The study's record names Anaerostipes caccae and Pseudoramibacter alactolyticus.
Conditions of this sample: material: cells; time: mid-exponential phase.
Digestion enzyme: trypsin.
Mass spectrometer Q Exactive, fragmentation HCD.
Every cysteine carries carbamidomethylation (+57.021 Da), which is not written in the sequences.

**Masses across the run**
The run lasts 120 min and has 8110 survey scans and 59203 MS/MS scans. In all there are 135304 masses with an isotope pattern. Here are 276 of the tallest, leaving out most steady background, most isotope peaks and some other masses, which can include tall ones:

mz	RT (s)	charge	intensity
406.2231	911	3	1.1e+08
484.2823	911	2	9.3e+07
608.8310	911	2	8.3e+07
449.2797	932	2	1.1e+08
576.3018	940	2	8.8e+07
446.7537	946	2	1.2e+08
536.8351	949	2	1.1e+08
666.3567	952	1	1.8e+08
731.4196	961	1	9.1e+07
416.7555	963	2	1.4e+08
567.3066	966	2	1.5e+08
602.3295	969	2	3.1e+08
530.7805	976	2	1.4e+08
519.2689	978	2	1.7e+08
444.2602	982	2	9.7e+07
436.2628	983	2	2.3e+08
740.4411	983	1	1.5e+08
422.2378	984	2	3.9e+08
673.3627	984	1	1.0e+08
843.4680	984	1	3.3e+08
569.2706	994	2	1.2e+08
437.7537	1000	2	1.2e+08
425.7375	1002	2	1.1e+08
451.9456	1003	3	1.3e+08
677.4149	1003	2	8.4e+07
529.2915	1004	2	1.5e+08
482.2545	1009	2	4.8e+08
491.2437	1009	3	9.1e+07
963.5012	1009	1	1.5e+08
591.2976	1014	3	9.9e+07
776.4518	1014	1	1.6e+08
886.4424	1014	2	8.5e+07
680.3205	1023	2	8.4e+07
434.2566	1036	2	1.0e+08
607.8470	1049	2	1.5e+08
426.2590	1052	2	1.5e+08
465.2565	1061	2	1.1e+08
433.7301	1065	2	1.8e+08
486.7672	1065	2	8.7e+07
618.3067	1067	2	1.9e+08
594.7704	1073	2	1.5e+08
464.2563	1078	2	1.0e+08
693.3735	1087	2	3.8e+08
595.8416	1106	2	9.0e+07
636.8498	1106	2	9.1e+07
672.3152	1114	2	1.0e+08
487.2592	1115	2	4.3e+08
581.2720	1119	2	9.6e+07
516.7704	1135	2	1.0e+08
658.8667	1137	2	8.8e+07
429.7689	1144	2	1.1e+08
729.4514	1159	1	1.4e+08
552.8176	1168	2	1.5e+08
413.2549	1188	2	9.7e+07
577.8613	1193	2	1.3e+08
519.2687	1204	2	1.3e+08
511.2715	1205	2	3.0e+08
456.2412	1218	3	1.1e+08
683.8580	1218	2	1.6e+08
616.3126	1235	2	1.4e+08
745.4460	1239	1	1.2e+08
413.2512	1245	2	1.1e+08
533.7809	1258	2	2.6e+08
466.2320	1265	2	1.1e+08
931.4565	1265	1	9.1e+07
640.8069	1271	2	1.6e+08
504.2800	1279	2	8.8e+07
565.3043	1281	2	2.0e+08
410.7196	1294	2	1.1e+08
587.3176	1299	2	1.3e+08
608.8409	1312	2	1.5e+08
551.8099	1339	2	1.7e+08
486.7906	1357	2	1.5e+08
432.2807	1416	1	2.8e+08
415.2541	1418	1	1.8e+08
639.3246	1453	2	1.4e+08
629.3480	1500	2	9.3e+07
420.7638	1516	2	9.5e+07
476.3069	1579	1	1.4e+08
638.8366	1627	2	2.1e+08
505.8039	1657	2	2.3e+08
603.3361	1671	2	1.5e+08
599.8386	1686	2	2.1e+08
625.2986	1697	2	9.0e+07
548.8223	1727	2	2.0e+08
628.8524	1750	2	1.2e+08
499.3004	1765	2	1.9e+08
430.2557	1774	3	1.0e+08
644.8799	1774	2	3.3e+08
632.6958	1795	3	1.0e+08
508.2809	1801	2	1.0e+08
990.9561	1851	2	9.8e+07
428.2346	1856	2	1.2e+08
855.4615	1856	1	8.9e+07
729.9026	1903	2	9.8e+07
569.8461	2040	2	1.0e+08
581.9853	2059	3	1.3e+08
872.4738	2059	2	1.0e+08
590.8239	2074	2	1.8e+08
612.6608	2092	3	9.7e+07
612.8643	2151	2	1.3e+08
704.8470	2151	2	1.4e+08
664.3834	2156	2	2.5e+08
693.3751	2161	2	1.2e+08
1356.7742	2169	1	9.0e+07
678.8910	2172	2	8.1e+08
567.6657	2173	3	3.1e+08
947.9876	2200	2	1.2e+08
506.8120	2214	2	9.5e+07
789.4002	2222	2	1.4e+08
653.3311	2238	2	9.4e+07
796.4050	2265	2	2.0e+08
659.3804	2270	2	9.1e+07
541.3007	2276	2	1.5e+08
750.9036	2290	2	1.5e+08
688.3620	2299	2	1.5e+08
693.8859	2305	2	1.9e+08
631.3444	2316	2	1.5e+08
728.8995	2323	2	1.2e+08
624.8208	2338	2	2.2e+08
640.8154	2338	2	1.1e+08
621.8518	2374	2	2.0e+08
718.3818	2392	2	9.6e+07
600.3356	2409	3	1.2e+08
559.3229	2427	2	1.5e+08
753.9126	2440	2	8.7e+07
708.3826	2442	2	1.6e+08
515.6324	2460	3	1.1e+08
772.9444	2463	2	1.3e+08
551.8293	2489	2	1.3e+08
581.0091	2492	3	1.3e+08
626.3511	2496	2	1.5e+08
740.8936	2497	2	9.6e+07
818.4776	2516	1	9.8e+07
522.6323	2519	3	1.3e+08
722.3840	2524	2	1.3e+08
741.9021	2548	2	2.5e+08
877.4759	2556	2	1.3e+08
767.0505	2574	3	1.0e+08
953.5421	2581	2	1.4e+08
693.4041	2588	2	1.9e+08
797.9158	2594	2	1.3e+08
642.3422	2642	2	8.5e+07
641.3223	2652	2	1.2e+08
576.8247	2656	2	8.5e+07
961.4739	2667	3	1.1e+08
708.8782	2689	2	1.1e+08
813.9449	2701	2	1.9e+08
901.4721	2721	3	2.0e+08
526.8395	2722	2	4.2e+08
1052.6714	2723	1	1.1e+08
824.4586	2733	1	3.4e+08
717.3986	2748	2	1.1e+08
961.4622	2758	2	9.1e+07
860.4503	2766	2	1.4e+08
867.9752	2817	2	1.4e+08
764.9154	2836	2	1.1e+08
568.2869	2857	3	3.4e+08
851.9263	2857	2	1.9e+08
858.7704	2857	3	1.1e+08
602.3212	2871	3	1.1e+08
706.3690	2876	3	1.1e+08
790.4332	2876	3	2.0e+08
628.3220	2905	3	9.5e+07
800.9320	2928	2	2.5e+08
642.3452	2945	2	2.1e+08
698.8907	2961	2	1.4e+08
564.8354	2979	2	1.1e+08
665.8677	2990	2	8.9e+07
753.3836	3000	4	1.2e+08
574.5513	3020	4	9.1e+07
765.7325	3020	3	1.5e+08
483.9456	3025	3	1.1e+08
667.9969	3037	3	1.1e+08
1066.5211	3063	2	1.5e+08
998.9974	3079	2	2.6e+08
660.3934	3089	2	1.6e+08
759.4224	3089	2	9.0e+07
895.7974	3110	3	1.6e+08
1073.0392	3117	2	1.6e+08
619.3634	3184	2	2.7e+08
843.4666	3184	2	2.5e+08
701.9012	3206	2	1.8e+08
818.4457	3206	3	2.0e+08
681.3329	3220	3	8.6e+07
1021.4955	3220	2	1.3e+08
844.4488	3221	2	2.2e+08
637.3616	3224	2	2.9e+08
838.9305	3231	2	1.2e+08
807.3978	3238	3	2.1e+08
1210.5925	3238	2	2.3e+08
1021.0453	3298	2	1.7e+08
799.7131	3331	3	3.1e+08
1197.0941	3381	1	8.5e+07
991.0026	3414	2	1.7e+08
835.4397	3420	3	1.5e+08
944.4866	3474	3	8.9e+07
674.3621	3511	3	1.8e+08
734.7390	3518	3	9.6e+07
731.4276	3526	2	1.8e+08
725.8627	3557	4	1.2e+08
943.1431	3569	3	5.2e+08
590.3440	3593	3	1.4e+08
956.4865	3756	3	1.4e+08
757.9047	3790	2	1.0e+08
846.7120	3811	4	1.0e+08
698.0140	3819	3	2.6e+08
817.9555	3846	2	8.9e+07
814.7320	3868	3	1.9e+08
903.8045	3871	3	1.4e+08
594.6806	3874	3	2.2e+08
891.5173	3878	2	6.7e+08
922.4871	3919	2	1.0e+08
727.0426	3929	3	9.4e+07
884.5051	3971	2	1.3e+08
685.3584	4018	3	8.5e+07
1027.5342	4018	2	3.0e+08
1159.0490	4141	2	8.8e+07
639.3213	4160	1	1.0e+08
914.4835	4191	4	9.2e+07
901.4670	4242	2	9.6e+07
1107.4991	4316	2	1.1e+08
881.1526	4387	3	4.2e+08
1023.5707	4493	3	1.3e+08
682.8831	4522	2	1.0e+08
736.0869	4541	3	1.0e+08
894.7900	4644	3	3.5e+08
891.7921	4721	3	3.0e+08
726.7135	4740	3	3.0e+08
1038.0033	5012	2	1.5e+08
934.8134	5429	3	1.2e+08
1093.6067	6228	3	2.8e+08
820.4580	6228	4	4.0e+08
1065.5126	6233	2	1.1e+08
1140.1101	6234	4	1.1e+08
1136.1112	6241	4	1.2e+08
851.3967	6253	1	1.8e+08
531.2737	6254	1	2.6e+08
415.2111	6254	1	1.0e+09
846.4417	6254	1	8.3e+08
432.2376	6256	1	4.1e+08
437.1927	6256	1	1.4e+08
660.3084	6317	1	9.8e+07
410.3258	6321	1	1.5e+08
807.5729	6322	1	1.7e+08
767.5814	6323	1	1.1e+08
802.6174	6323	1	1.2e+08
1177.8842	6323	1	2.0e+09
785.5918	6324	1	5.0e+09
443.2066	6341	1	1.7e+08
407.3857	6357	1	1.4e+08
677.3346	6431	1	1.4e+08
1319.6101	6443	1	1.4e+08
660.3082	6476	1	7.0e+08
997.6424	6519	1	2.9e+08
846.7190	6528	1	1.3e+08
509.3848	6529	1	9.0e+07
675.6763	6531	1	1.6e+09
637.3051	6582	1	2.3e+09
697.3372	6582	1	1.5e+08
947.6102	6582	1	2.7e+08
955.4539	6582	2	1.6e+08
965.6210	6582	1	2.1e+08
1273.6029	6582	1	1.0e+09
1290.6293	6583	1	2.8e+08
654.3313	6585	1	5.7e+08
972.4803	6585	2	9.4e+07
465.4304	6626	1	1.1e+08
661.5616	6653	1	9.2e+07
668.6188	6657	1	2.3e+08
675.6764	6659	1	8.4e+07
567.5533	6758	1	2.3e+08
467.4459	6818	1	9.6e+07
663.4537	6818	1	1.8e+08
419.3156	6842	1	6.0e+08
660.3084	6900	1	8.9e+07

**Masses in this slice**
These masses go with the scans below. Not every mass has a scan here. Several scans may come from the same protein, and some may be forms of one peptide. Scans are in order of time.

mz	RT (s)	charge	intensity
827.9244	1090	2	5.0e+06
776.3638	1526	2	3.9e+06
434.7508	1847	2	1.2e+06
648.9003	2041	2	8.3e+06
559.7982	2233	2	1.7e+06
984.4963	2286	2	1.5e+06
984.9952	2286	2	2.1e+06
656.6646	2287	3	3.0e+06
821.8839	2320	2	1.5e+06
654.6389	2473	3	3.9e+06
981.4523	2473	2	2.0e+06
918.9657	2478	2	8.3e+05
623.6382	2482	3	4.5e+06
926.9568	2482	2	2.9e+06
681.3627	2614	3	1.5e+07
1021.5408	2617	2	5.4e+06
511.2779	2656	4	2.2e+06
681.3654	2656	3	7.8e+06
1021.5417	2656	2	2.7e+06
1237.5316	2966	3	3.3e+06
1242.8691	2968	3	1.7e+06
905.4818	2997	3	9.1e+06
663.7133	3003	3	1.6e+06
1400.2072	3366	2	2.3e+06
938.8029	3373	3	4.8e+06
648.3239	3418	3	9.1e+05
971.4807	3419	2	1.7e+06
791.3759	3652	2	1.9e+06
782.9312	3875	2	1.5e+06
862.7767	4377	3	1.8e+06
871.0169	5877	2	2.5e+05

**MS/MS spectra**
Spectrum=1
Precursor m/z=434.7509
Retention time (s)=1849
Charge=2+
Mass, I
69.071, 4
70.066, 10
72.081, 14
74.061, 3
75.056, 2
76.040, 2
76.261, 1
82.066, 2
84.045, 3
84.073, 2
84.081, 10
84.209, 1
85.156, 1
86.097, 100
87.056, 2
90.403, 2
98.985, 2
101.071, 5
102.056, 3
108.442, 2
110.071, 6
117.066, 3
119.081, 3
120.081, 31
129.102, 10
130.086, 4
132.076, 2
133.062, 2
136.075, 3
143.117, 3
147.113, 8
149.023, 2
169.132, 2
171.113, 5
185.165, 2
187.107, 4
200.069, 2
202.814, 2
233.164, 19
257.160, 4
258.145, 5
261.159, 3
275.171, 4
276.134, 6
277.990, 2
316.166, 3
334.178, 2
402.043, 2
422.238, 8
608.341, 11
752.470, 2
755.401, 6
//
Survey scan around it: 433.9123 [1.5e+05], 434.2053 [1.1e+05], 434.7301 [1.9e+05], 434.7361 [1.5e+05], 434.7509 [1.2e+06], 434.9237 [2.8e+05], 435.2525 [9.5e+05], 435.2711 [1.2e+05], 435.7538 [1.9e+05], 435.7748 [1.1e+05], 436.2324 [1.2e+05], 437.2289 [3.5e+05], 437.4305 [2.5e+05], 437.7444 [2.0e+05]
Shortlist:
1. IFSVFQK [near certain, 98%]
Source protein: Putative CRISPR-associated protein, Csm6 family (HMP0721_1306, E6MH22)
Matched peaks:
  72.081 immonium V
  84.045 immonium Q-NH3
  84.081 immonium K-NH3
  86.097 immonium L/I
  101.071 immonium Q
  120.081 immonium F
  129.102 y1-H2O
  130.086 y1-NH3
  147.113 y1
  187.107 int. SV
  233.164 a2
  257.160 y2-H2O
  258.145 y2-NH3
  261.159 b2
  275.171 y2
  276.134 int. FQ
  316.166 int. FSV-H2O
  334.178 int. FSV
  422.238 y3
  608.341 y5
  755.401 y6

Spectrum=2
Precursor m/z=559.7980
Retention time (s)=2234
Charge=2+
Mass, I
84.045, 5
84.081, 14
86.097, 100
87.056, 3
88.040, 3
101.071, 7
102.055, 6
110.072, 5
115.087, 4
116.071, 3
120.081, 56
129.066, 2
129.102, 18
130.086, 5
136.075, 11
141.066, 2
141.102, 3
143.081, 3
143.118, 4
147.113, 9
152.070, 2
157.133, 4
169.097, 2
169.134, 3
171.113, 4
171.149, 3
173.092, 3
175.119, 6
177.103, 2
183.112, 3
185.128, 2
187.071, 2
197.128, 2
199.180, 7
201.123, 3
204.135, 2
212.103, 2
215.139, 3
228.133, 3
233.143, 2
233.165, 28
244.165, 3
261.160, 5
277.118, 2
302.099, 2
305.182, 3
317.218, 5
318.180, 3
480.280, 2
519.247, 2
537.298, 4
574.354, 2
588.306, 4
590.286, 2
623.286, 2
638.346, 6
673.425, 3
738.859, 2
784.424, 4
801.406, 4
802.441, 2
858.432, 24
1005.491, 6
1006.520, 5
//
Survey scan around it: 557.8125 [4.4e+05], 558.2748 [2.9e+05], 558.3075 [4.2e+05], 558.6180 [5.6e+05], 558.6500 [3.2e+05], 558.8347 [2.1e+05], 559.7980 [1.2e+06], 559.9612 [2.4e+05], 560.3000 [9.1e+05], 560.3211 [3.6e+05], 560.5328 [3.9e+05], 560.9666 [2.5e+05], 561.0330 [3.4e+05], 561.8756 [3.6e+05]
Shortlist:
1. LFGYTGYGIK [near certain, 99%]
Source protein: Putative CRISPR-associated protein, Csm6 family (HMP0721_1306, E6MH22)
Matched peaks:
  84.081 immonium K-NH3
  86.097 immonium L/I
  120.081 immonium F
  129.102 y1-H2O
  130.086 y1-NH3
  136.075 immonium Y
  143.118 int. GI-CO
  147.113 y1
  171.113 int. GI
  233.165 a2
  261.160 b2
  317.218 y3
  318.180 b3
  480.280 y4
  537.298 y5
  638.346 y6
  801.406 y7
  858.432 y8
  1005.491 y9

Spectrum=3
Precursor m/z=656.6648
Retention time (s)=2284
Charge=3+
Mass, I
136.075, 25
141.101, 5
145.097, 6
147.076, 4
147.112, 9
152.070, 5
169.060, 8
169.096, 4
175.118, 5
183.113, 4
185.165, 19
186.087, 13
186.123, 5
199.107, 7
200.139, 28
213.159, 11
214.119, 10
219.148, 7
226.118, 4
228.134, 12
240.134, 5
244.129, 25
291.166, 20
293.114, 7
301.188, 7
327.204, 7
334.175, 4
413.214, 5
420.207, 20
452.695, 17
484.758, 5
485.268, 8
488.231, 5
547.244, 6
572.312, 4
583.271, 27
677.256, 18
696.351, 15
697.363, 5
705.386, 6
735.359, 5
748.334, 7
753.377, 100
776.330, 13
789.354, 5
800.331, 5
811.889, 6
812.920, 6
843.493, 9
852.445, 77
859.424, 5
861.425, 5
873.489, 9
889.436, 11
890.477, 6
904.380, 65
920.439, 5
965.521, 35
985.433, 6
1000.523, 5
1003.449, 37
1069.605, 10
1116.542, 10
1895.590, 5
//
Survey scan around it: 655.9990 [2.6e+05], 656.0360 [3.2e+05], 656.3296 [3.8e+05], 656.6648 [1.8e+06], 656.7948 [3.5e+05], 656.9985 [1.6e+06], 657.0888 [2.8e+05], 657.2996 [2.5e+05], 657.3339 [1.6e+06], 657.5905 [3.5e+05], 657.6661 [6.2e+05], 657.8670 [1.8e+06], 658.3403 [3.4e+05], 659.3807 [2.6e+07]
Shortlist:
1. NLKESGCDVIVGLYEGSK [near certain, 99%]
Source protein: Ketol-acid reductoisomerase (NADP(+)) (ilvC, E6MDN0)
Matched peaks:
  136.075 immonium Y
  147.112 y1
  185.165 int. VI-CO
  200.139 a2
  213.159 int. VI
  228.134 b2
  291.166 y3
  293.114 int. YE
  334.175 int. GLY
  420.207 y4
  452.695 b8++
  485.268 b4
  583.271 y5
  696.351 y6
  735.359 y7-H2O
  753.377 y7
  789.354 b7
  852.445 y8
  904.380 b8
  965.521 y9
  985.433 b9-H2O
  1003.449 b9
  1116.542 b10

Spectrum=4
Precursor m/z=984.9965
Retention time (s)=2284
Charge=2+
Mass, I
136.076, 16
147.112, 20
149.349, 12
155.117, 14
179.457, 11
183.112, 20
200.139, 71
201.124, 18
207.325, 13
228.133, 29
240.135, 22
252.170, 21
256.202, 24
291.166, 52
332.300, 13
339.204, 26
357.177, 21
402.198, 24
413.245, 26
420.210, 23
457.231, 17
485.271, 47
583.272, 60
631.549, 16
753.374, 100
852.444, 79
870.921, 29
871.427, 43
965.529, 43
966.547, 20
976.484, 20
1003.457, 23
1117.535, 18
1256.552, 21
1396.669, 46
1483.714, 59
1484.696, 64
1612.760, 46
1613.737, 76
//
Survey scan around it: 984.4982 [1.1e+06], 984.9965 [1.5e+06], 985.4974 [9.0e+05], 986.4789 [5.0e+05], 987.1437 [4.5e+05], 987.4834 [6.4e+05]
Shortlist:
1. NLKESGCDVIVGLYEGSK picked at isotope +1 [near certain, 99%]
Source protein: Ketol-acid reductoisomerase (NADP(+)) (ilvC, E6MDN0)
Matched peaks:
  136.076 immonium Y
  147.112 y1
  200.139 a2
  228.133 b2
  291.166 y3
  339.204 b3-NH3
  402.198 y4-H2O
  420.210 y4
  485.271 b4
  583.272 y5
  753.374 y7
  852.444 y8
  870.921 y16++
  871.427 y16++ 13C
  965.529 y9
  1003.457 b9
  1396.669 y13
  1483.714 y14
  1612.760 y15

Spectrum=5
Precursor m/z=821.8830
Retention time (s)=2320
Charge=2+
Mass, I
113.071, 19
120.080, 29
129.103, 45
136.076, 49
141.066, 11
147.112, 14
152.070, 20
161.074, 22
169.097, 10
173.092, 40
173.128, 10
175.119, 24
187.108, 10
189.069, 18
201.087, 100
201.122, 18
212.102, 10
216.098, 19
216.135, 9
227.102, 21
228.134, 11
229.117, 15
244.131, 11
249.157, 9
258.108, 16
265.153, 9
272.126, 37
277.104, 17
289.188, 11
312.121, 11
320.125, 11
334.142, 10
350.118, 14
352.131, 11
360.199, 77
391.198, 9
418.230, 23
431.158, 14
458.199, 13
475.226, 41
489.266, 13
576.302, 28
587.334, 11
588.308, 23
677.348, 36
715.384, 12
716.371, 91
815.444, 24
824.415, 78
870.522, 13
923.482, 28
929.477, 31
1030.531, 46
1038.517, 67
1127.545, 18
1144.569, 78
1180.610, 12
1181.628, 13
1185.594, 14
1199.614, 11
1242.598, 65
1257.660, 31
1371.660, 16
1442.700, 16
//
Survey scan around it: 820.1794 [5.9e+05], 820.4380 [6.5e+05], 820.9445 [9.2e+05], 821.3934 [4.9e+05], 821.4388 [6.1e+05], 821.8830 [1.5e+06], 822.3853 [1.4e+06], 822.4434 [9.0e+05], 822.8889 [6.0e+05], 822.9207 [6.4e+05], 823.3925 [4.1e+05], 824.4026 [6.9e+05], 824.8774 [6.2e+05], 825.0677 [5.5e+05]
Shortlist:
1. AEAEGFDVFTSAEAAK [near certain, 99%]
Source protein: Ketol-acid reductoisomerase (NADP(+)) (ilvC, E6MDN0)
Matched peaks:
  120.080 immonium F
  129.103 y1-H2O
  147.112 y1
  173.092 a2
  201.087 b2
  201.122 y2-NH3
  244.131 a3
  258.108 int. AEG
  272.126 b3
  289.188 y3
  320.125 int. GFD
  334.142 int. EGF
  418.230 y4
  489.266 y5
  576.302 y6
  677.348 y7
  824.415 y8
  923.482 y9
  1038.517 y10
  1185.594 y11
  1242.598 y12
  1371.660 y13
  1442.700 y14

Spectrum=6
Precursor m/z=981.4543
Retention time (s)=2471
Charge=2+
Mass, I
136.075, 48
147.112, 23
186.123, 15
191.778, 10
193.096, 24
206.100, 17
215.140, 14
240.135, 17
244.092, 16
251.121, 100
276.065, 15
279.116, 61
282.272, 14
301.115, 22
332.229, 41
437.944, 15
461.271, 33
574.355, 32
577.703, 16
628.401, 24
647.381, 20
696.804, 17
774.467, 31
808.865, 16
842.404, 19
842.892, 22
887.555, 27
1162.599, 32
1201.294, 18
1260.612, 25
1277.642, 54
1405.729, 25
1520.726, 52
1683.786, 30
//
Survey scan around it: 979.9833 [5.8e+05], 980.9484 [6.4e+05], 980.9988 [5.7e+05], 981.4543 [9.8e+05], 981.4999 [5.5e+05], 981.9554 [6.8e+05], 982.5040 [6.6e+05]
Shortlist:
1. MFYDQDCDLSLLEGKK [near certain, 99%]
Source protein: Ketol-acid reductoisomerase (NADP(+)) (ilvC, E6MDN0)
Matched peaks:
  136.075 immonium Y
  147.112 y1
  186.123 int. GK
  244.092 int. DQ
  251.121 a2
  276.065 int. DC
  279.116 b2
  332.229 y3
  461.271 y4
  574.355 y5
  774.467 y7
  842.404 y14++
  887.555 y8
  1260.612 y11-NH3
  1277.642 y11
  1520.726 y13
  1683.786 y14

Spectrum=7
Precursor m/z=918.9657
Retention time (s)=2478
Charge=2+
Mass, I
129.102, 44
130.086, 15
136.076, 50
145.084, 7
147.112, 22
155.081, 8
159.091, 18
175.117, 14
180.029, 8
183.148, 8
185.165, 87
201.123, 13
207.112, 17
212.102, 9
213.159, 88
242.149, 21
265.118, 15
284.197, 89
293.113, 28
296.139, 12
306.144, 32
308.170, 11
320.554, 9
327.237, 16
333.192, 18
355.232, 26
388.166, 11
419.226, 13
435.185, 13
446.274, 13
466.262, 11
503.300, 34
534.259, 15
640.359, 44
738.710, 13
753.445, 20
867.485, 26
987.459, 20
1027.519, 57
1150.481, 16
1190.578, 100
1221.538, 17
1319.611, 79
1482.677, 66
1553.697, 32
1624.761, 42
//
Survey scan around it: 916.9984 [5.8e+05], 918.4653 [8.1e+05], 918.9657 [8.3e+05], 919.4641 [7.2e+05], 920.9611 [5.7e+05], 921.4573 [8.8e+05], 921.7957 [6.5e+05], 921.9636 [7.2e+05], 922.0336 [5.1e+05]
Shortlist:
1. LVAAYEYCNLHGLWK [very likely, 90%]
Source protein: Putative superoxide reductase (HMP0721_1220, E6MGT7)
Matched peaks:
  129.102 y1-H2O
  130.086 y1-NH3
  136.076 immonium Y
  147.112 y1
  159.091 immonium W
  185.165 a2
  213.159 b2
  242.149 int. VAA
  265.118 int. YE-CO
  284.197 b3
  293.113 int. YE
  306.144 int. AAY
  308.170 int. LHG
  327.237 a4
  333.192 y2
  355.232 b4
  388.166 int. CNL
  435.185 int. AAYE
  446.274 y3
  503.300 y4
  640.359 y5
  753.445 y6
  867.485 y7
  1027.519 y8
  1190.578 y9
  1319.611 y10
  1482.677 y11
  1553.697 y12
  1624.761 y13

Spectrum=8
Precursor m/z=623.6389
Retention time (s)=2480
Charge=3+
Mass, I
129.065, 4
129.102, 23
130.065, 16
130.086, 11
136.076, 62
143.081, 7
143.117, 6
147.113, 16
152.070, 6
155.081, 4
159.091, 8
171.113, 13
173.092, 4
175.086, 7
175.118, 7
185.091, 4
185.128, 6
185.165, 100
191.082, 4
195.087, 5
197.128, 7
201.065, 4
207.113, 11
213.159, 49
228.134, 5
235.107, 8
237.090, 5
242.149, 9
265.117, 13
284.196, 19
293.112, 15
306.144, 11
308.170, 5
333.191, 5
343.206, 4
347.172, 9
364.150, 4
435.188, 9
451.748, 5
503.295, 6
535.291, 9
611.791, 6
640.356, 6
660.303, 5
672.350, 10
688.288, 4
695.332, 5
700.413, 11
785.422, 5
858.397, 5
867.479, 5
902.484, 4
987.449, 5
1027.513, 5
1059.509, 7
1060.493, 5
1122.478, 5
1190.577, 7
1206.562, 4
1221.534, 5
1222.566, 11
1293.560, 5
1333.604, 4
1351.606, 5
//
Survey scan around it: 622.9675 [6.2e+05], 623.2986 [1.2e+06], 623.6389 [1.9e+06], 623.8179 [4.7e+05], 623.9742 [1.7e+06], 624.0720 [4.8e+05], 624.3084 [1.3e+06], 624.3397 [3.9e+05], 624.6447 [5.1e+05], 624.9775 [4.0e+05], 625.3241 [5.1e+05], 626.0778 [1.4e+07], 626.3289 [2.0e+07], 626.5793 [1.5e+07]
Shortlist:
1. LVAAYEYCNLHGLW[Dioxidation]K [long shot, 30%]
2. another sequence or form [likely, 70%]
Source protein: Putative superoxide reductase (HMP0721_1220, E6MGT7), if the peptide is right
Matched peaks:
  129.102 y1-H2O
  130.086 y1-NH3
  136.076 immonium Y
  143.081 int. AA
  143.117 int. VA-CO
  147.113 y1
  159.091 immonium W
  171.113 int. VA
  185.165 a2
  195.087 int. HG
  207.113 int. AY-CO
  213.159 b2
  228.134 int. NL
  235.107 int. AY
  242.149 int. VAA
  265.117 int. YE-CO
  284.196 b3
  293.112 int. YE
  306.144 int. AAY
  308.170 int. LHG
  347.172 y2-H2O
  364.150 int. AYE
  435.188 int. AAYE
  535.291 y4
  611.791 y9++
  672.350 y5
  785.422 y6
  1059.509 y8
  1222.566 y9
  1333.604 y10-H2O
  1351.606 y10

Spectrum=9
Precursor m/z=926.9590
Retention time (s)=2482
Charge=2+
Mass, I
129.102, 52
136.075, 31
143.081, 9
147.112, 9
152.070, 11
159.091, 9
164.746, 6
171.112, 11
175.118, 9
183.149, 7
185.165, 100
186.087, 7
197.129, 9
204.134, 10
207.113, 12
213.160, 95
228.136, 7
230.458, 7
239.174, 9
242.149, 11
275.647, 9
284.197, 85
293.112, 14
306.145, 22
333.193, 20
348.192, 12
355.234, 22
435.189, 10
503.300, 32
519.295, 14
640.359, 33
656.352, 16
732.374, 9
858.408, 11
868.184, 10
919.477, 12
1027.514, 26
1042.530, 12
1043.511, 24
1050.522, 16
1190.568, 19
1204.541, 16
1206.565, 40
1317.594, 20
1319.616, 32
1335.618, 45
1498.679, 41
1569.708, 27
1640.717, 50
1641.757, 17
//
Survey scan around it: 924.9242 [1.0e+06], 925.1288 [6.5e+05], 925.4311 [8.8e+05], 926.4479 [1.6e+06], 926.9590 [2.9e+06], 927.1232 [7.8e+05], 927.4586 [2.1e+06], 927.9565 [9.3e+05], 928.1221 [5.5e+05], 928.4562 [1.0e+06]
Against scan 7, the neutral mass is about 15.99 Da heavier. The peaks in common include scan 7's b2, b3, b4, y1, y2 and y4. Shifted by that mass: scan 7's y5 to 656.352, y8 to 1043.511, y9 to 1206.565, y10 to 1335.618, y11 to 1498.679.
Shortlist:
1. LVAAYEYCNLH[Oxidation]GLWK [likely, 65%]
2. another sequence or form [long shot, 35%]
Source protein: Putative superoxide reductase (HMP0721_1220, E6MGT7), if the peptide is right
Matched peaks:
  129.102 y1-H2O
  136.075 immonium Y
  143.081 int. AA
  147.112 y1
  159.091 immonium W
  171.112 int. VA
  185.165 a2
  213.160 b2
  228.136 int. NL
  242.149 int. VAA
  284.197 b3
  293.112 int. YE
  306.145 int. AAY
  333.193 y2
  355.234 b4
  435.189 int. AAYE
  503.300 y4
  656.352 y5
  1043.511 y8
  1206.565 y9
  1317.594 y10-H2O
  1335.618 y10
  1498.679 y11
  1569.708 y12

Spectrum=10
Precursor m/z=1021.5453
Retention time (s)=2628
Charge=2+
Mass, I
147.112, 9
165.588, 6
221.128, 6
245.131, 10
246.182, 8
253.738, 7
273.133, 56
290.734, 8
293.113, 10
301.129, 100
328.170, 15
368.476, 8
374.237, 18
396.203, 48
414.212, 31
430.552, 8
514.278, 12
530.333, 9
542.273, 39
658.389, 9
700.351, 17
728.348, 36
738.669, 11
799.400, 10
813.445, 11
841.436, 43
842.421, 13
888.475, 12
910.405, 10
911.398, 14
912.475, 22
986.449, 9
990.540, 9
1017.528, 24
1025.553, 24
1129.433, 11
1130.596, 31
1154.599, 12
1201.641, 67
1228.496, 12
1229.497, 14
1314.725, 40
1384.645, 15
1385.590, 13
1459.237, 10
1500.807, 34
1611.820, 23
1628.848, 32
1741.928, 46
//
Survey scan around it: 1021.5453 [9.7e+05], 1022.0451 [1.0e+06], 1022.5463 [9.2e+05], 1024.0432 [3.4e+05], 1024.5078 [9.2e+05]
Shortlist:
1. HYIQWIAIETEQGVQVK [very likely, 90%]
Source protein: Putative superoxide reductase (HMP0721_1220, E6MGT7)
Matched peaks:
  147.112 y1
  246.182 y2
  273.133 a2
  301.129 b2
  374.237 y3
  396.203 b3-H2O
  414.212 b3
  514.278 a4
  530.333 y5
  542.273 b4
  658.389 y6
  700.351 a5
  728.348 b5
  813.445 a6
  841.436 b6
  888.475 y8
  912.475 b7
  1017.528 y9
  1025.553 b8
  1130.596 y10
  1154.599 b9
  1201.641 y11
  1314.725 y12
  1500.807 y13
  1611.820 y14-NH3
  1628.848 y14
  1741.928 y15

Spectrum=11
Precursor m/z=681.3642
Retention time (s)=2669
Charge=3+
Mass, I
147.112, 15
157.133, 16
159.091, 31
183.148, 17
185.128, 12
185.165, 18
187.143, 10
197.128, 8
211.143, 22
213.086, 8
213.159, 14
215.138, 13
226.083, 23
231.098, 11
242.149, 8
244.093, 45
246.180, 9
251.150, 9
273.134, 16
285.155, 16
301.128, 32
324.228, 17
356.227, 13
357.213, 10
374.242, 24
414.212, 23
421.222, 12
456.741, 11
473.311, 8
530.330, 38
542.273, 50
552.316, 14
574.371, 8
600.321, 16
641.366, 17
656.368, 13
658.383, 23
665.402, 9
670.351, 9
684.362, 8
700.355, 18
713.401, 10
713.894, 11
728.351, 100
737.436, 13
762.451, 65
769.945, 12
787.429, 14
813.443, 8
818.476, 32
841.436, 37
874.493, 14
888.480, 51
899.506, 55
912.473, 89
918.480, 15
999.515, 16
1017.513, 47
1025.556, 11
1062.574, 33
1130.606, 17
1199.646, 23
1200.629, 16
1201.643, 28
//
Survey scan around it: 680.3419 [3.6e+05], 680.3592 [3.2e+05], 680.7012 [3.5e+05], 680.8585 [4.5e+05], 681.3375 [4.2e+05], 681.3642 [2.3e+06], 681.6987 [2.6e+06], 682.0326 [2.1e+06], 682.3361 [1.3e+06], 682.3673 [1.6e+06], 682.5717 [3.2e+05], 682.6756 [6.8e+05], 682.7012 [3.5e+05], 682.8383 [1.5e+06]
Same neutral mass as scan 10, at another charge. Shared peaks include scan 10's y2, y3, y5, y6, y8, y9, y10 and y11.
Shortlist:
1. HYIQWIAIETEQGVQVK [near certain, 99%]
Source protein: Putative superoxide reductase (HMP0721_1220, E6MGT7)
Matched peaks:
  147.112 y1
  157.133 int. IA-CO
  159.091 immonium W
  185.128 int. IA
  213.086 int. ET-H2O
  231.098 int. ET
  242.149 int. IQ
  246.180 y2
  273.134 a2
  285.155 int. QGV
  301.128 b2
  356.227 y3-H2O
  357.213 y3-NH3
  374.242 y3
  414.212 b3
  421.222 b6++
  456.741 b7++
  473.311 y4
  530.330 y5
  542.273 b4
  641.366 y6-NH3
  658.383 y6
  700.355 a5
  728.351 b5
  787.429 y7
  813.443 a6
  841.436 b6
  888.480 y8
  912.473 b7
  999.515 y9-H2O
  1017.513 y9
  1025.556 b8
  1130.606 y10
  1201.643 y11

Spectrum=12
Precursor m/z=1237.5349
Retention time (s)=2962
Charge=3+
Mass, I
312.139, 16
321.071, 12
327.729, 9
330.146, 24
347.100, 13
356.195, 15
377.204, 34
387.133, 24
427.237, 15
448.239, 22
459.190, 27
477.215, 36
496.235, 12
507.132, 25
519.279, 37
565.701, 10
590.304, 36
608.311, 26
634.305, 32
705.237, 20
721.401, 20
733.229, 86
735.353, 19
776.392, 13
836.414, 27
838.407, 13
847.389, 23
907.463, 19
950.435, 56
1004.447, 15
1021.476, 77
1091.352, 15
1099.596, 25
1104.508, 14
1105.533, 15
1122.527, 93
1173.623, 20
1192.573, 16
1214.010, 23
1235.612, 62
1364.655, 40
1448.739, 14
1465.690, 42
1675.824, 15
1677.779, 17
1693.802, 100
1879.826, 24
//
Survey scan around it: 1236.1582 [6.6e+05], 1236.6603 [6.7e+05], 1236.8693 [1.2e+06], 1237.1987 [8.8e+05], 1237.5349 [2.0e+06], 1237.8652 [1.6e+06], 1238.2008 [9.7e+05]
Shortlist:
1. MVYTLIDADCTPECCGEPMTELTANTTDAATEK picked at isotope +2 [near certain, 99%]
Source protein: Putative superoxide reductase (HMP0721_1220, E6MGT7)
Matched peaks:
  312.139 int. PMT-H2O
  321.071 int. CC
  330.146 int. PMT
  347.100 int. ADC
  377.204 y3
  387.133 int. PEC
  448.239 y4
  459.190 int. EPMT
  477.215 b4-H2O
  507.132 int. ECCG
  519.279 y5
  590.304 b5-H2O
  608.311 b5
  634.305 y6
  721.401 b6
  733.229 int. PECCGE
  735.353 y7
  836.414 b7
  838.407 y16-H2O++
  847.389 y16++
  907.463 b8
  950.435 y9
  1004.447 y10-NH3
  1021.476 y10
  1104.508 y11-H2O
  1122.527 y11
  1235.612 y12
  1364.655 y13
  1465.690 y14
  1693.802 y16
  1879.826 y18

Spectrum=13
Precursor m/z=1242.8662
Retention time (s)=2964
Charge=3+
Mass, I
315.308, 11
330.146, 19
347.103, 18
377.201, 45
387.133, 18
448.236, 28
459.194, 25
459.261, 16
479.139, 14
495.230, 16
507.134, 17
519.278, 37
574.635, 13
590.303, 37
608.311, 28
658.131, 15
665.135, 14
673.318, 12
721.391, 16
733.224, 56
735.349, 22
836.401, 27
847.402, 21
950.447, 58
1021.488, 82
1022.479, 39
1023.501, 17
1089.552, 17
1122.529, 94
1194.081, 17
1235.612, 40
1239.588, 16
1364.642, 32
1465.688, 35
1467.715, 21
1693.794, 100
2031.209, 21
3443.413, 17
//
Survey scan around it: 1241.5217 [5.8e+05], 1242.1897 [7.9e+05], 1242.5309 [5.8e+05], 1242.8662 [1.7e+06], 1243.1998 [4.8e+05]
Shortlist:
1. MVYTLIDADCTP[Oxidation]ECCGEPMTELTANTTDAATEK picked at isotope +2 [near certain, 99%]
Source protein: Putative superoxide reductase (HMP0721_1220, E6MGT7)
Matched peaks:
  330.146 int. PMT
  347.103 int. ADC
  377.201 y3
  448.236 y4
  459.194 int. EPMT
  495.230 b4
  507.134 int. ECCG
  519.278 y5
  590.303 b5-H2O
  608.311 b5
  673.318 int. PMTELT
  721.391 b6
  735.349 y7
  836.401 y8
  847.402 y16++
  950.447 y9
  1021.488 y10
  1022.479 b9
  1122.529 y11
  1235.612 y12
  1364.642 y13
  1465.688 y14
  1693.794 y16

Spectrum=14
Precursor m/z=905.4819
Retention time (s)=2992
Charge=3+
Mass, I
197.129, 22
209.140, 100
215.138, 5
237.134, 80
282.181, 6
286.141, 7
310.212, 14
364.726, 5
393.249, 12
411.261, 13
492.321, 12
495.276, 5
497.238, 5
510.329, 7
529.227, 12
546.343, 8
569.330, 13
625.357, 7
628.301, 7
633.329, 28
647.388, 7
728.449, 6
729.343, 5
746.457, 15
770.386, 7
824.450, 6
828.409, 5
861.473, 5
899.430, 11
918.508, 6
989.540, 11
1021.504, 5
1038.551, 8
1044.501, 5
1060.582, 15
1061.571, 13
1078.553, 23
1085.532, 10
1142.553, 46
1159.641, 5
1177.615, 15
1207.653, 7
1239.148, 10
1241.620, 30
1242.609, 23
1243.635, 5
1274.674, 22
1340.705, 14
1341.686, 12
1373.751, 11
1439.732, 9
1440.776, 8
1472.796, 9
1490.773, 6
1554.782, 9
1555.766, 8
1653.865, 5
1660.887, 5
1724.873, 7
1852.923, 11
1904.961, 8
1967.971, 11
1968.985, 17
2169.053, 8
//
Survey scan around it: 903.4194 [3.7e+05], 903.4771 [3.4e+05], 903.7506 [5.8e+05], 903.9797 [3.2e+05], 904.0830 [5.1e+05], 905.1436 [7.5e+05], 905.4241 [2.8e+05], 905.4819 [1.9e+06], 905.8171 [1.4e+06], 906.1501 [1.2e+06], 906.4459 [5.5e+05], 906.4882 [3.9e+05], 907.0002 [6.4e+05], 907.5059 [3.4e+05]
Shortlist:
1. HVPVITVN[Deamidated]GAAVDVVVGSVEHPM[Oxidation]LEK picked at isotope +1 [very likely, 90%]
Source protein: Putative superoxide reductase (HMP0721_1220, E6MGT7)
Matched peaks:
  197.129 int. VP
  209.140 a2
  215.138 int. IT
  237.134 b2
  286.141 int. AVD
  310.212 int. PVI
  364.726 b7-H2O++
  411.261 int. PVIT
  495.276 b10++
  510.329 int. PVITV
  546.343 b5
  569.330 y5-CH4SO
  625.357 int. PVITVN[Deamidated]
  633.329 y5
  647.388 b6
  728.449 b7-H2O
  746.457 b7
  770.386 y6
  861.473 b8
  899.430 y7
  918.508 b9
  989.540 b10
  1060.582 b11
  1078.553 y10-CH4SO
  1085.532 y9
  1142.553 y10
  1159.641 b12
  1177.615 y11-CH4SO
  1239.148 y24++
  1241.620 y11
  1274.674 b13
  1340.705 y12
  1373.751 b14
  1472.796 b15
  1554.782 y14
  1653.865 y15
  1660.887 y16-CH4SO
  1724.873 y16
  1852.923 y18
  1967.971 y19
  1968.985 y19 13C

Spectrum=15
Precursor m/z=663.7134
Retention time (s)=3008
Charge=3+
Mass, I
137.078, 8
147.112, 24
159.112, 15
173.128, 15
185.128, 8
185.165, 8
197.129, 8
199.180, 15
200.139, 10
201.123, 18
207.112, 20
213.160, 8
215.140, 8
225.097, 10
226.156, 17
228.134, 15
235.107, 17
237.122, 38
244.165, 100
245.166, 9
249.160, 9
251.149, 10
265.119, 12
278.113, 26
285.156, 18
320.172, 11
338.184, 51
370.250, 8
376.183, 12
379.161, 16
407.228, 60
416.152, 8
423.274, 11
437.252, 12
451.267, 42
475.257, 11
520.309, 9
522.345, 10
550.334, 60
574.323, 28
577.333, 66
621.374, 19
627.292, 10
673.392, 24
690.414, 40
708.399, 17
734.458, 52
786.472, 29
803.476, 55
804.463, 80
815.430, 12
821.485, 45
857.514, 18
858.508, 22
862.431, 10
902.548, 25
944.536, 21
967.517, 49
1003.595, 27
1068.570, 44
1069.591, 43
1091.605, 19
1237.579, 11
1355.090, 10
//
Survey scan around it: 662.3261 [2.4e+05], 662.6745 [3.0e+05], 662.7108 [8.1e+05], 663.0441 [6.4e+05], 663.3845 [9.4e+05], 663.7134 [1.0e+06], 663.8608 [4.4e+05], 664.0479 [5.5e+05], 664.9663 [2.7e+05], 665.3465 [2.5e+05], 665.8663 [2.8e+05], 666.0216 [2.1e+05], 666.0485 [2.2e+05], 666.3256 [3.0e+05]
Shortlist:
1. LSHLVLASVTYNLGIYPK picked at isotope +1 [near certain, 99%]
Source protein: Metallo-beta-lactamase domain protein (HMP0721_1890, E6MIQ5)
Matched peaks:
  147.112 y1
  173.128 a2
  185.128 int. LA
  185.165 int. LV-CO
  200.139 int. NL-CO
  201.123 b2
  213.160 int. LV
  225.097 int. SH
  226.156 y2-H2O
  228.134 int. NL
  237.122 int. TY-CO
  244.165 y2
  251.149 int. HL
  265.119 int. TY
  278.113 int. YN
  285.156 int. NLG
  320.172 b3-H2O
  338.184 b3
  379.161 int. TYN
  407.228 y3
  423.274 a4
  437.252 int. SHLV
  451.267 b4
  520.309 y4
  550.334 b5
  577.333 y5
  673.392 y6-NH3
  690.414 y6
  734.458 b7
  803.476 b8-H2O
  804.463 y7
  821.485 b8
  902.548 b9-H2O
  967.517 y8
  1003.595 b10-H2O
  1068.570 y9

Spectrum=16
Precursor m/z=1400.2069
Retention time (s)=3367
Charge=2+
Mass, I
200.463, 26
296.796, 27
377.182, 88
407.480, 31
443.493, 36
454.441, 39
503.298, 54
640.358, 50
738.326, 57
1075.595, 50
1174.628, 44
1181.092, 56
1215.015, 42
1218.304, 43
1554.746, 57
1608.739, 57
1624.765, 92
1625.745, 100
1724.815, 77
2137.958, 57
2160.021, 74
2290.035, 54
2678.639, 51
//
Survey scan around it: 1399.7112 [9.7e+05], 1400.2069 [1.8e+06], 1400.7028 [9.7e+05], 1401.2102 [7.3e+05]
Shortlist:
1. ASFALTAGDKLVAAYEYCNLHGLWK picked at isotope +1 [toss-up, 45%]
2. ASFALTAGDKLVAAYEYCN[Deamidated]LHGLWK [long shot, 10%]
3. another sequence or form [toss-up, 45%]
Either deamidation, or the instrument picked a heavier isotope.
Source protein: Putative superoxide reductase (HMP0721_1220, E6MGT7), if the peptide is right
Matched peaks, taking the likeliest candidate:
  377.182 b4
  503.298 y4
  640.358 y5
  1624.765 y13

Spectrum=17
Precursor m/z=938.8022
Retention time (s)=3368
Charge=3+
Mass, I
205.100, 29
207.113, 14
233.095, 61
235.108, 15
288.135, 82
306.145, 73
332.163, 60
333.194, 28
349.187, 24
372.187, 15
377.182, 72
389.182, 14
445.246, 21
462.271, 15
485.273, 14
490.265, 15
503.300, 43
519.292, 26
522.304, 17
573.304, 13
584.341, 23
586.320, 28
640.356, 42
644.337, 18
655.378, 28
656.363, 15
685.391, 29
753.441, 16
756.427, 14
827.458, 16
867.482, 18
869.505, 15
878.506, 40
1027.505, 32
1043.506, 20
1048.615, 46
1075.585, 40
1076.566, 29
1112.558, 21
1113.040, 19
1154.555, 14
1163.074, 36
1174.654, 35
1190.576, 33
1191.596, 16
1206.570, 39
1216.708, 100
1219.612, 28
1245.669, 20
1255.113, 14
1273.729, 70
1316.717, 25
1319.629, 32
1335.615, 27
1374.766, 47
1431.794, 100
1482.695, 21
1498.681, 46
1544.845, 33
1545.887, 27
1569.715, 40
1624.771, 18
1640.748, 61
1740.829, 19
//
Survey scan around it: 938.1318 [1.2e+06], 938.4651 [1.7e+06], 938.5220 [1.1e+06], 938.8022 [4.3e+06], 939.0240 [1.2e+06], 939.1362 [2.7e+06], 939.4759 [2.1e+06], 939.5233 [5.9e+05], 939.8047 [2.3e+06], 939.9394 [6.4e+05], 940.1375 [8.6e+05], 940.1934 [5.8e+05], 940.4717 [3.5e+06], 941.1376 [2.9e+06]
Shortlist: no peptide assigned

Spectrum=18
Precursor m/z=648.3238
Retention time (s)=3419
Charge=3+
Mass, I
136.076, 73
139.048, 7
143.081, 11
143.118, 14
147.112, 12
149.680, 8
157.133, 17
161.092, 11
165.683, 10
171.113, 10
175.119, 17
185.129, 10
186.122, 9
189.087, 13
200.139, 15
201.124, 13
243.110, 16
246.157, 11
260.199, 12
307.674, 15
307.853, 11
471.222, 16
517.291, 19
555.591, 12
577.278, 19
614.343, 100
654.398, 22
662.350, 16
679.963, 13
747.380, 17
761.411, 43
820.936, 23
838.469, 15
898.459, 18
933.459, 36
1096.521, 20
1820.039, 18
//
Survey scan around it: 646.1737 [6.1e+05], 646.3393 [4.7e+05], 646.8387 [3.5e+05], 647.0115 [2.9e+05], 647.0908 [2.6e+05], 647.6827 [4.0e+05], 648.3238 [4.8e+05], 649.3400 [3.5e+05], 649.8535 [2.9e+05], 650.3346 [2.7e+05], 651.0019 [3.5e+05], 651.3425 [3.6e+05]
Shortlist:
1. IDINQYVYGDFPGWVR picked at isotope +1 [very likely, 90%]
Source protein: Putative CRISPR-associated protein, Csm6 family (HMP0721_1306, E6MH22)
Matched peaks:
  136.076 immonium Y
  175.119 y1
  201.124 a2
  243.110 int. NQ
  307.674 y5++
  471.222 int. DINQ
  517.291 y4
  614.343 y5
  761.411 y6
  933.459 y8
  1096.521 y9

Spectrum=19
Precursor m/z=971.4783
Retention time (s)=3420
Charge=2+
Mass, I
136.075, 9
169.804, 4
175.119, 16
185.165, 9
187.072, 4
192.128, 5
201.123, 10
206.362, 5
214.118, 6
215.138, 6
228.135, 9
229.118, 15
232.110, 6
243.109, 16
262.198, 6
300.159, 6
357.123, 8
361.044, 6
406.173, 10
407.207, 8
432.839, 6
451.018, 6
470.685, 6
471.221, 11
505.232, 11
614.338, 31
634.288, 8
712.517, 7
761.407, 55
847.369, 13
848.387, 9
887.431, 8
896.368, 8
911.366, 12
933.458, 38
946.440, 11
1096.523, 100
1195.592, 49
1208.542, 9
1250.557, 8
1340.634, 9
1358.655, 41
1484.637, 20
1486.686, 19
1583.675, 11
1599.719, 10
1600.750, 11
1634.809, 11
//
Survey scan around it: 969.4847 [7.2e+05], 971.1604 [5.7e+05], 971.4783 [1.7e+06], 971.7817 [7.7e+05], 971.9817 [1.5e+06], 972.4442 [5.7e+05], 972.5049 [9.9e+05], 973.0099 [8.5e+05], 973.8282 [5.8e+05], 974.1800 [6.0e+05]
Shortlist:
1. IDINQYVYGDFPGWVR [near certain, 99%]
Source protein: Putative CRISPR-associated protein, Csm6 family (HMP0721_1306, E6MH22)
Matched peaks:
  136.075 immonium Y
  175.119 y1
  201.123 a2
  228.135 int. IN
  229.118 b2
  243.109 int. NQ
  406.173 int. NQY
  471.221 int. DINQ
  614.338 y5
  761.407 y6
  933.458 y8
  1096.523 y9
  1195.592 y10
  1340.634 y11-H2O
  1358.655 y11
  1600.750 y13

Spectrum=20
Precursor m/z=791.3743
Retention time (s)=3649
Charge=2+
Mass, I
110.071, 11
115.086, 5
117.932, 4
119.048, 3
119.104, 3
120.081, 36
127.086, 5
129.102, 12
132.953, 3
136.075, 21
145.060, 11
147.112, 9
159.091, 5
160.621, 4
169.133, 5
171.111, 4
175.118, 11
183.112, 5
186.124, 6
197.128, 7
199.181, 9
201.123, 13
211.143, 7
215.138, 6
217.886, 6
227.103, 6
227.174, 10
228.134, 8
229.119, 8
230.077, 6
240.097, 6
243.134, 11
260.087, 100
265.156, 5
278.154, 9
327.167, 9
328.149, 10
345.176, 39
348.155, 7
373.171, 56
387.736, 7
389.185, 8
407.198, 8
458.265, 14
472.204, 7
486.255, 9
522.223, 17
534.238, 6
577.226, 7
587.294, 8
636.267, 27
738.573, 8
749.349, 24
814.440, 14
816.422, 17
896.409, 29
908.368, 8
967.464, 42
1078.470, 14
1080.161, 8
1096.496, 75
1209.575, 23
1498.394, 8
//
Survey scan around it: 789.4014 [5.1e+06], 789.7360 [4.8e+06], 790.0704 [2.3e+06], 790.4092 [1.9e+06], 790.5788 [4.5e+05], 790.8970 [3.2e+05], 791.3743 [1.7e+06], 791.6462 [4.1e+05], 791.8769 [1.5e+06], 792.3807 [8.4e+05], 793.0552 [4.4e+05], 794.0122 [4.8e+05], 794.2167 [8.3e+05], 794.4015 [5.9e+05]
Shortlist:
1. SGDLIEAFLNDEMK [near certain, 99%]
Source protein: Metallo-beta-lactamase domain protein (HMP0721_1890, E6MIQ5)
Matched peaks:
  120.081 immonium F
  129.102 y1-H2O
  145.060 b2
  147.112 y1
  199.181 int. LI-CO
  201.123 int. DL-CO
  215.138 int. IE-CO
  227.174 int. LI
  228.134 int. LN
  229.119 int. DL
  230.077 int. ND
  243.134 int. IE
  260.087 b3
  278.154 y2
  345.176 a4
  348.155 int. EAF
  373.171 b4
  389.185 y3-H2O
  407.198 y3
  472.204 int. LNDE
  486.255 b5
  522.223 y4
  636.267 y5
  749.349 y6
  896.409 y7
  967.464 y8
  1078.470 y9-H2O
  1096.496 y9
  1209.575 y10

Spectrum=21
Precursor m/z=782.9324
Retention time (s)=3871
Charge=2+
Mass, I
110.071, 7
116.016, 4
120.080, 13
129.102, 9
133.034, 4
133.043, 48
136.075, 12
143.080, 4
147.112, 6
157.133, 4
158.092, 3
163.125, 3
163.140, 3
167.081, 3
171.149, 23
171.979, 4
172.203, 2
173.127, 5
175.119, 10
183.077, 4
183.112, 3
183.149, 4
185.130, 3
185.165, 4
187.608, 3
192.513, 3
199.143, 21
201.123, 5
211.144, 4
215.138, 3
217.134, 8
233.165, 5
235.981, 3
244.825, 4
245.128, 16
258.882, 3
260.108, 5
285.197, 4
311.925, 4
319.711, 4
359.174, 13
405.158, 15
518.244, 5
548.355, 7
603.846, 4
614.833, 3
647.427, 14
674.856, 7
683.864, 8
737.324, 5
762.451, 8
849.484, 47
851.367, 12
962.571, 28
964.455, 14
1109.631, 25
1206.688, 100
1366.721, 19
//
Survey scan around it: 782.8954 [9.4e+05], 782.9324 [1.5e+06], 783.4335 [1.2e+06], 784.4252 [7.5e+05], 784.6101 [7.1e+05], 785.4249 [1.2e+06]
Shortlist:
1. VVCPFLSDVFLIR [near certain, 99%]
Source protein: RelA/SpoT domain protein (HMP0721_0020, E6MDD8)
Matched peaks:
  120.080 immonium F
  133.043 immonium C(cam)
  158.092 y1-NH3
  171.149 a2
  173.127 int. LS-CO
  175.119 y1
  183.112 int. LS-H2O
  199.143 b2
  201.123 int. LS
  217.134 int. PF-CO
  245.128 int. PF
  260.108 int. VC
  359.174 b3
  405.158 int. CPF
  518.244 int. CPFL
  548.355 y4
  603.846 y10++
  647.427 y5
  674.856 y11-H2O++
  683.864 y11++
  762.451 y6
  849.484 y7
  962.571 y8
  1109.631 y9
  1206.688 y10
  1366.721 y11

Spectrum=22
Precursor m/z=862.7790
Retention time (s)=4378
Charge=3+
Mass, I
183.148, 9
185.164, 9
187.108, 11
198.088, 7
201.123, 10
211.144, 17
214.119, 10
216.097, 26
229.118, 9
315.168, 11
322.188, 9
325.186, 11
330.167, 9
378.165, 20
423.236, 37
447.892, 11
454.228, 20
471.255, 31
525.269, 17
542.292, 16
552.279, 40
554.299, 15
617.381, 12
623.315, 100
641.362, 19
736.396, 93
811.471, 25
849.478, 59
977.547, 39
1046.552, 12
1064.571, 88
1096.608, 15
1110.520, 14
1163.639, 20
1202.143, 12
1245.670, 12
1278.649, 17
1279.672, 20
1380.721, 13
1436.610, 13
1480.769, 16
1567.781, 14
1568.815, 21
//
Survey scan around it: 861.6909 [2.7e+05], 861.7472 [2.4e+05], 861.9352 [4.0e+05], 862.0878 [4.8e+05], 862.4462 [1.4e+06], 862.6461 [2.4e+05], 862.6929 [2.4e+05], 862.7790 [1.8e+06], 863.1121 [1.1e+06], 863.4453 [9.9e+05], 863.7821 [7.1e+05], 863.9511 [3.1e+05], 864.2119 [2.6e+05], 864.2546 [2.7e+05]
Shortlist:
1. GVTNVAVYDVSTTDVSQLIAETFR picked at isotope +1 [near certain, 99%]
Source protein: Metallo-beta-lactamase domain protein (HMP0721_1890, E6MIQ5)
Matched peaks:
  187.108 int. VS
  198.088 int. TN-H2O
  201.123 int. VT
  214.119 int. NV
  216.097 int. TN
  315.168 int. VTN
  322.188 y2
  378.165 int. VYD
  423.236 y3
  454.228 b5-NH3
  471.255 b5
  525.269 b6-NH3
  542.292 b6
  552.279 y4
  623.315 y5
  641.362 b7
  736.396 y6
  849.478 y7
  977.547 y8
  1046.552 y9-H2O
  1064.571 y9
  1163.639 y10
  1278.649 y11
  1480.769 y13
  1567.781 y14

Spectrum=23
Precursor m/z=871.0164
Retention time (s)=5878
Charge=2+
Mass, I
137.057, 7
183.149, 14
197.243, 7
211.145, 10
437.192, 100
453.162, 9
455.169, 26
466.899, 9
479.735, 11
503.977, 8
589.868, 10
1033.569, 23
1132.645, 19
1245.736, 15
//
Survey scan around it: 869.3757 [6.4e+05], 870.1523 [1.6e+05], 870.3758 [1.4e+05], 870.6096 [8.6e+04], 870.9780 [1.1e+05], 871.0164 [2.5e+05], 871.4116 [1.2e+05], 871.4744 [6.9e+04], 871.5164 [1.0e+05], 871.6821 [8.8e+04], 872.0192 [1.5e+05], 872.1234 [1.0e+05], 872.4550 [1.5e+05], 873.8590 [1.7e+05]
Shortlist:
1. ALTPLIVDLFEQILR [toss-up, 60%]
2. another sequence or form [toss-up, 40%]
Source protein: Putative CRISPR-associated protein, Csm6 family (HMP0721_1306, E6MH22), if the peptide is right
Matched peaks:
  1033.569 y8
  1132.645 y9
  1245.736 y10

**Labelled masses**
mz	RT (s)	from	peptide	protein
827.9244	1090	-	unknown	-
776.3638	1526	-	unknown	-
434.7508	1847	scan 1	IFSVFQK	Putative CRISPR-associated protein, Csm6 family (E6MH22)
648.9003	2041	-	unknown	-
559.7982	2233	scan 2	LFGYTGYGIK	Putative CRISPR-associated protein, Csm6 family (E6MH22)
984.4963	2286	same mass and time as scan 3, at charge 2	NLKESGCDVIVGLYEGSK	ilvC
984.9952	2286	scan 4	NLKESGCDVIVGLYEGSK picked at isotope +1	ilvC
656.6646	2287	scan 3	NLKESGCDVIVGLYEGSK	ilvC
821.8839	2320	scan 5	AEAEGFDVFTSAEAAK	ilvC
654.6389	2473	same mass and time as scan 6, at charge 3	MFYDQDCDLSLLEGKK	ilvC
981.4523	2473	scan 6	MFYDQDCDLSLLEGKK	ilvC
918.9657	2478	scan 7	LVAAYEYCNLHGLWK	Putative superoxide reductase (E6MGT7)
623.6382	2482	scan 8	LVAAYEYCNLHGLW[Dioxidation]K (only a guess)	Putative superoxide reductase (E6MGT7), if the peptide is right
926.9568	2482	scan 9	LVAAYEYCNLH[Oxidation]GLWK (uncertain)	Putative superoxide reductase (E6MGT7), if the peptide is right
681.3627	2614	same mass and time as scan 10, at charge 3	HYIQWIAIETEQGVQVK	Putative superoxide reductase (E6MGT7)
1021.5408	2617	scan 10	HYIQWIAIETEQGVQVK	Putative superoxide reductase (E6MGT7)
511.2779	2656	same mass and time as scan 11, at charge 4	HYIQWIAIETEQGVQVK	Putative superoxide reductase (E6MGT7)
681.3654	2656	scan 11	HYIQWIAIETEQGVQVK	Putative superoxide reductase (E6MGT7)
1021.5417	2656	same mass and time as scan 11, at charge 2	HYIQWIAIETEQGVQVK	Putative superoxide reductase (E6MGT7)
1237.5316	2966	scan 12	MVYTLIDADCTPECCGEPMTELTANTTDAATEK picked at isotope +2	Putative superoxide reductase (E6MGT7)
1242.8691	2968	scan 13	MVYTLIDADCTP[Oxidation]ECCGEPMTELTANTTDAATEK picked at isotope +2	Putative superoxide reductase (E6MGT7)
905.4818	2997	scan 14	HVPVITVN[Deamidated]GAAVDVVVGSVEHPM[Oxidation]LEK picked at isotope +1	Putative superoxide reductase (E6MGT7)
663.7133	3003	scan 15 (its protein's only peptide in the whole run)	LSHLVLASVTYNLGIYPK picked at isotope +1	Metallo-beta-lactamase domain protein (E6MIQ5) (rests on one peptide)
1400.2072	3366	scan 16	ASFALTAGDKLVAAYEYCNLHGLWK picked at isotope +1 (only a guess)	Putative superoxide reductase (E6MGT7), if the peptide is right
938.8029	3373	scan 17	unknown	-
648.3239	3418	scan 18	IDINQYVYGDFPGWVR picked at isotope +1	Putative CRISPR-associated protein, Csm6 family (E6MH22)
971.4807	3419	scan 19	IDINQYVYGDFPGWVR	Putative CRISPR-associated protein, Csm6 family (E6MH22)
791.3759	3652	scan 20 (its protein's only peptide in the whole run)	SGDLIEAFLNDEMK	Metallo-beta-lactamase domain protein (E6MIQ5) (rests on one peptide)
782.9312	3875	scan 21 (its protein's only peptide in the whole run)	VVCPFLSDVFLIR	RelA/SpoT domain protein (E6MDD8) (rests on one peptide)
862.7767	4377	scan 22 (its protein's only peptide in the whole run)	GVTNVAVYDVSTTDVSQLIAETFR picked at isotope +1	Metallo-beta-lactamase domain protein (E6MIQ5) (rests on one peptide)
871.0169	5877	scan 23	ALTPLIVDLFEQILR (uncertain)	Putative CRISPR-associated protein, Csm6 family (E6MH22), if the peptide is right

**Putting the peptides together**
- Scans 1, 2, 18 and 19: 3 peptides of Putative CRISPR-associated protein, Csm6 family (HMP0721_1306, E6MH22). These scans cover residues 304-319, 355-361 and 438-447 of its 469 residues. Scan 23 may belong here too.
- Scans 3, 4, 5 and 6: 3 peptides of Ketol-acid reductoisomerase (NADP(+)) (ilvC, E6MDN0). These scans cover residues 8-23, 39-56 and 61-76 of its 341 residues.
- Scans 7, 10, 11, 12, 13 and 14: 4 peptides of Putative superoxide reductase (HMP0721_1220, E6MGT7). These scans cover residues 13-88 and 108-122 of its 125 residues. Scans 8, 9 and 16 may belong here too.
- Scans 15, 20 and 22: 3 peptides of Metallo-beta-lactamase domain protein (HMP0721_1890, E6MIQ5). These scans cover residues 284-325 and 355-368 of its 405 residues.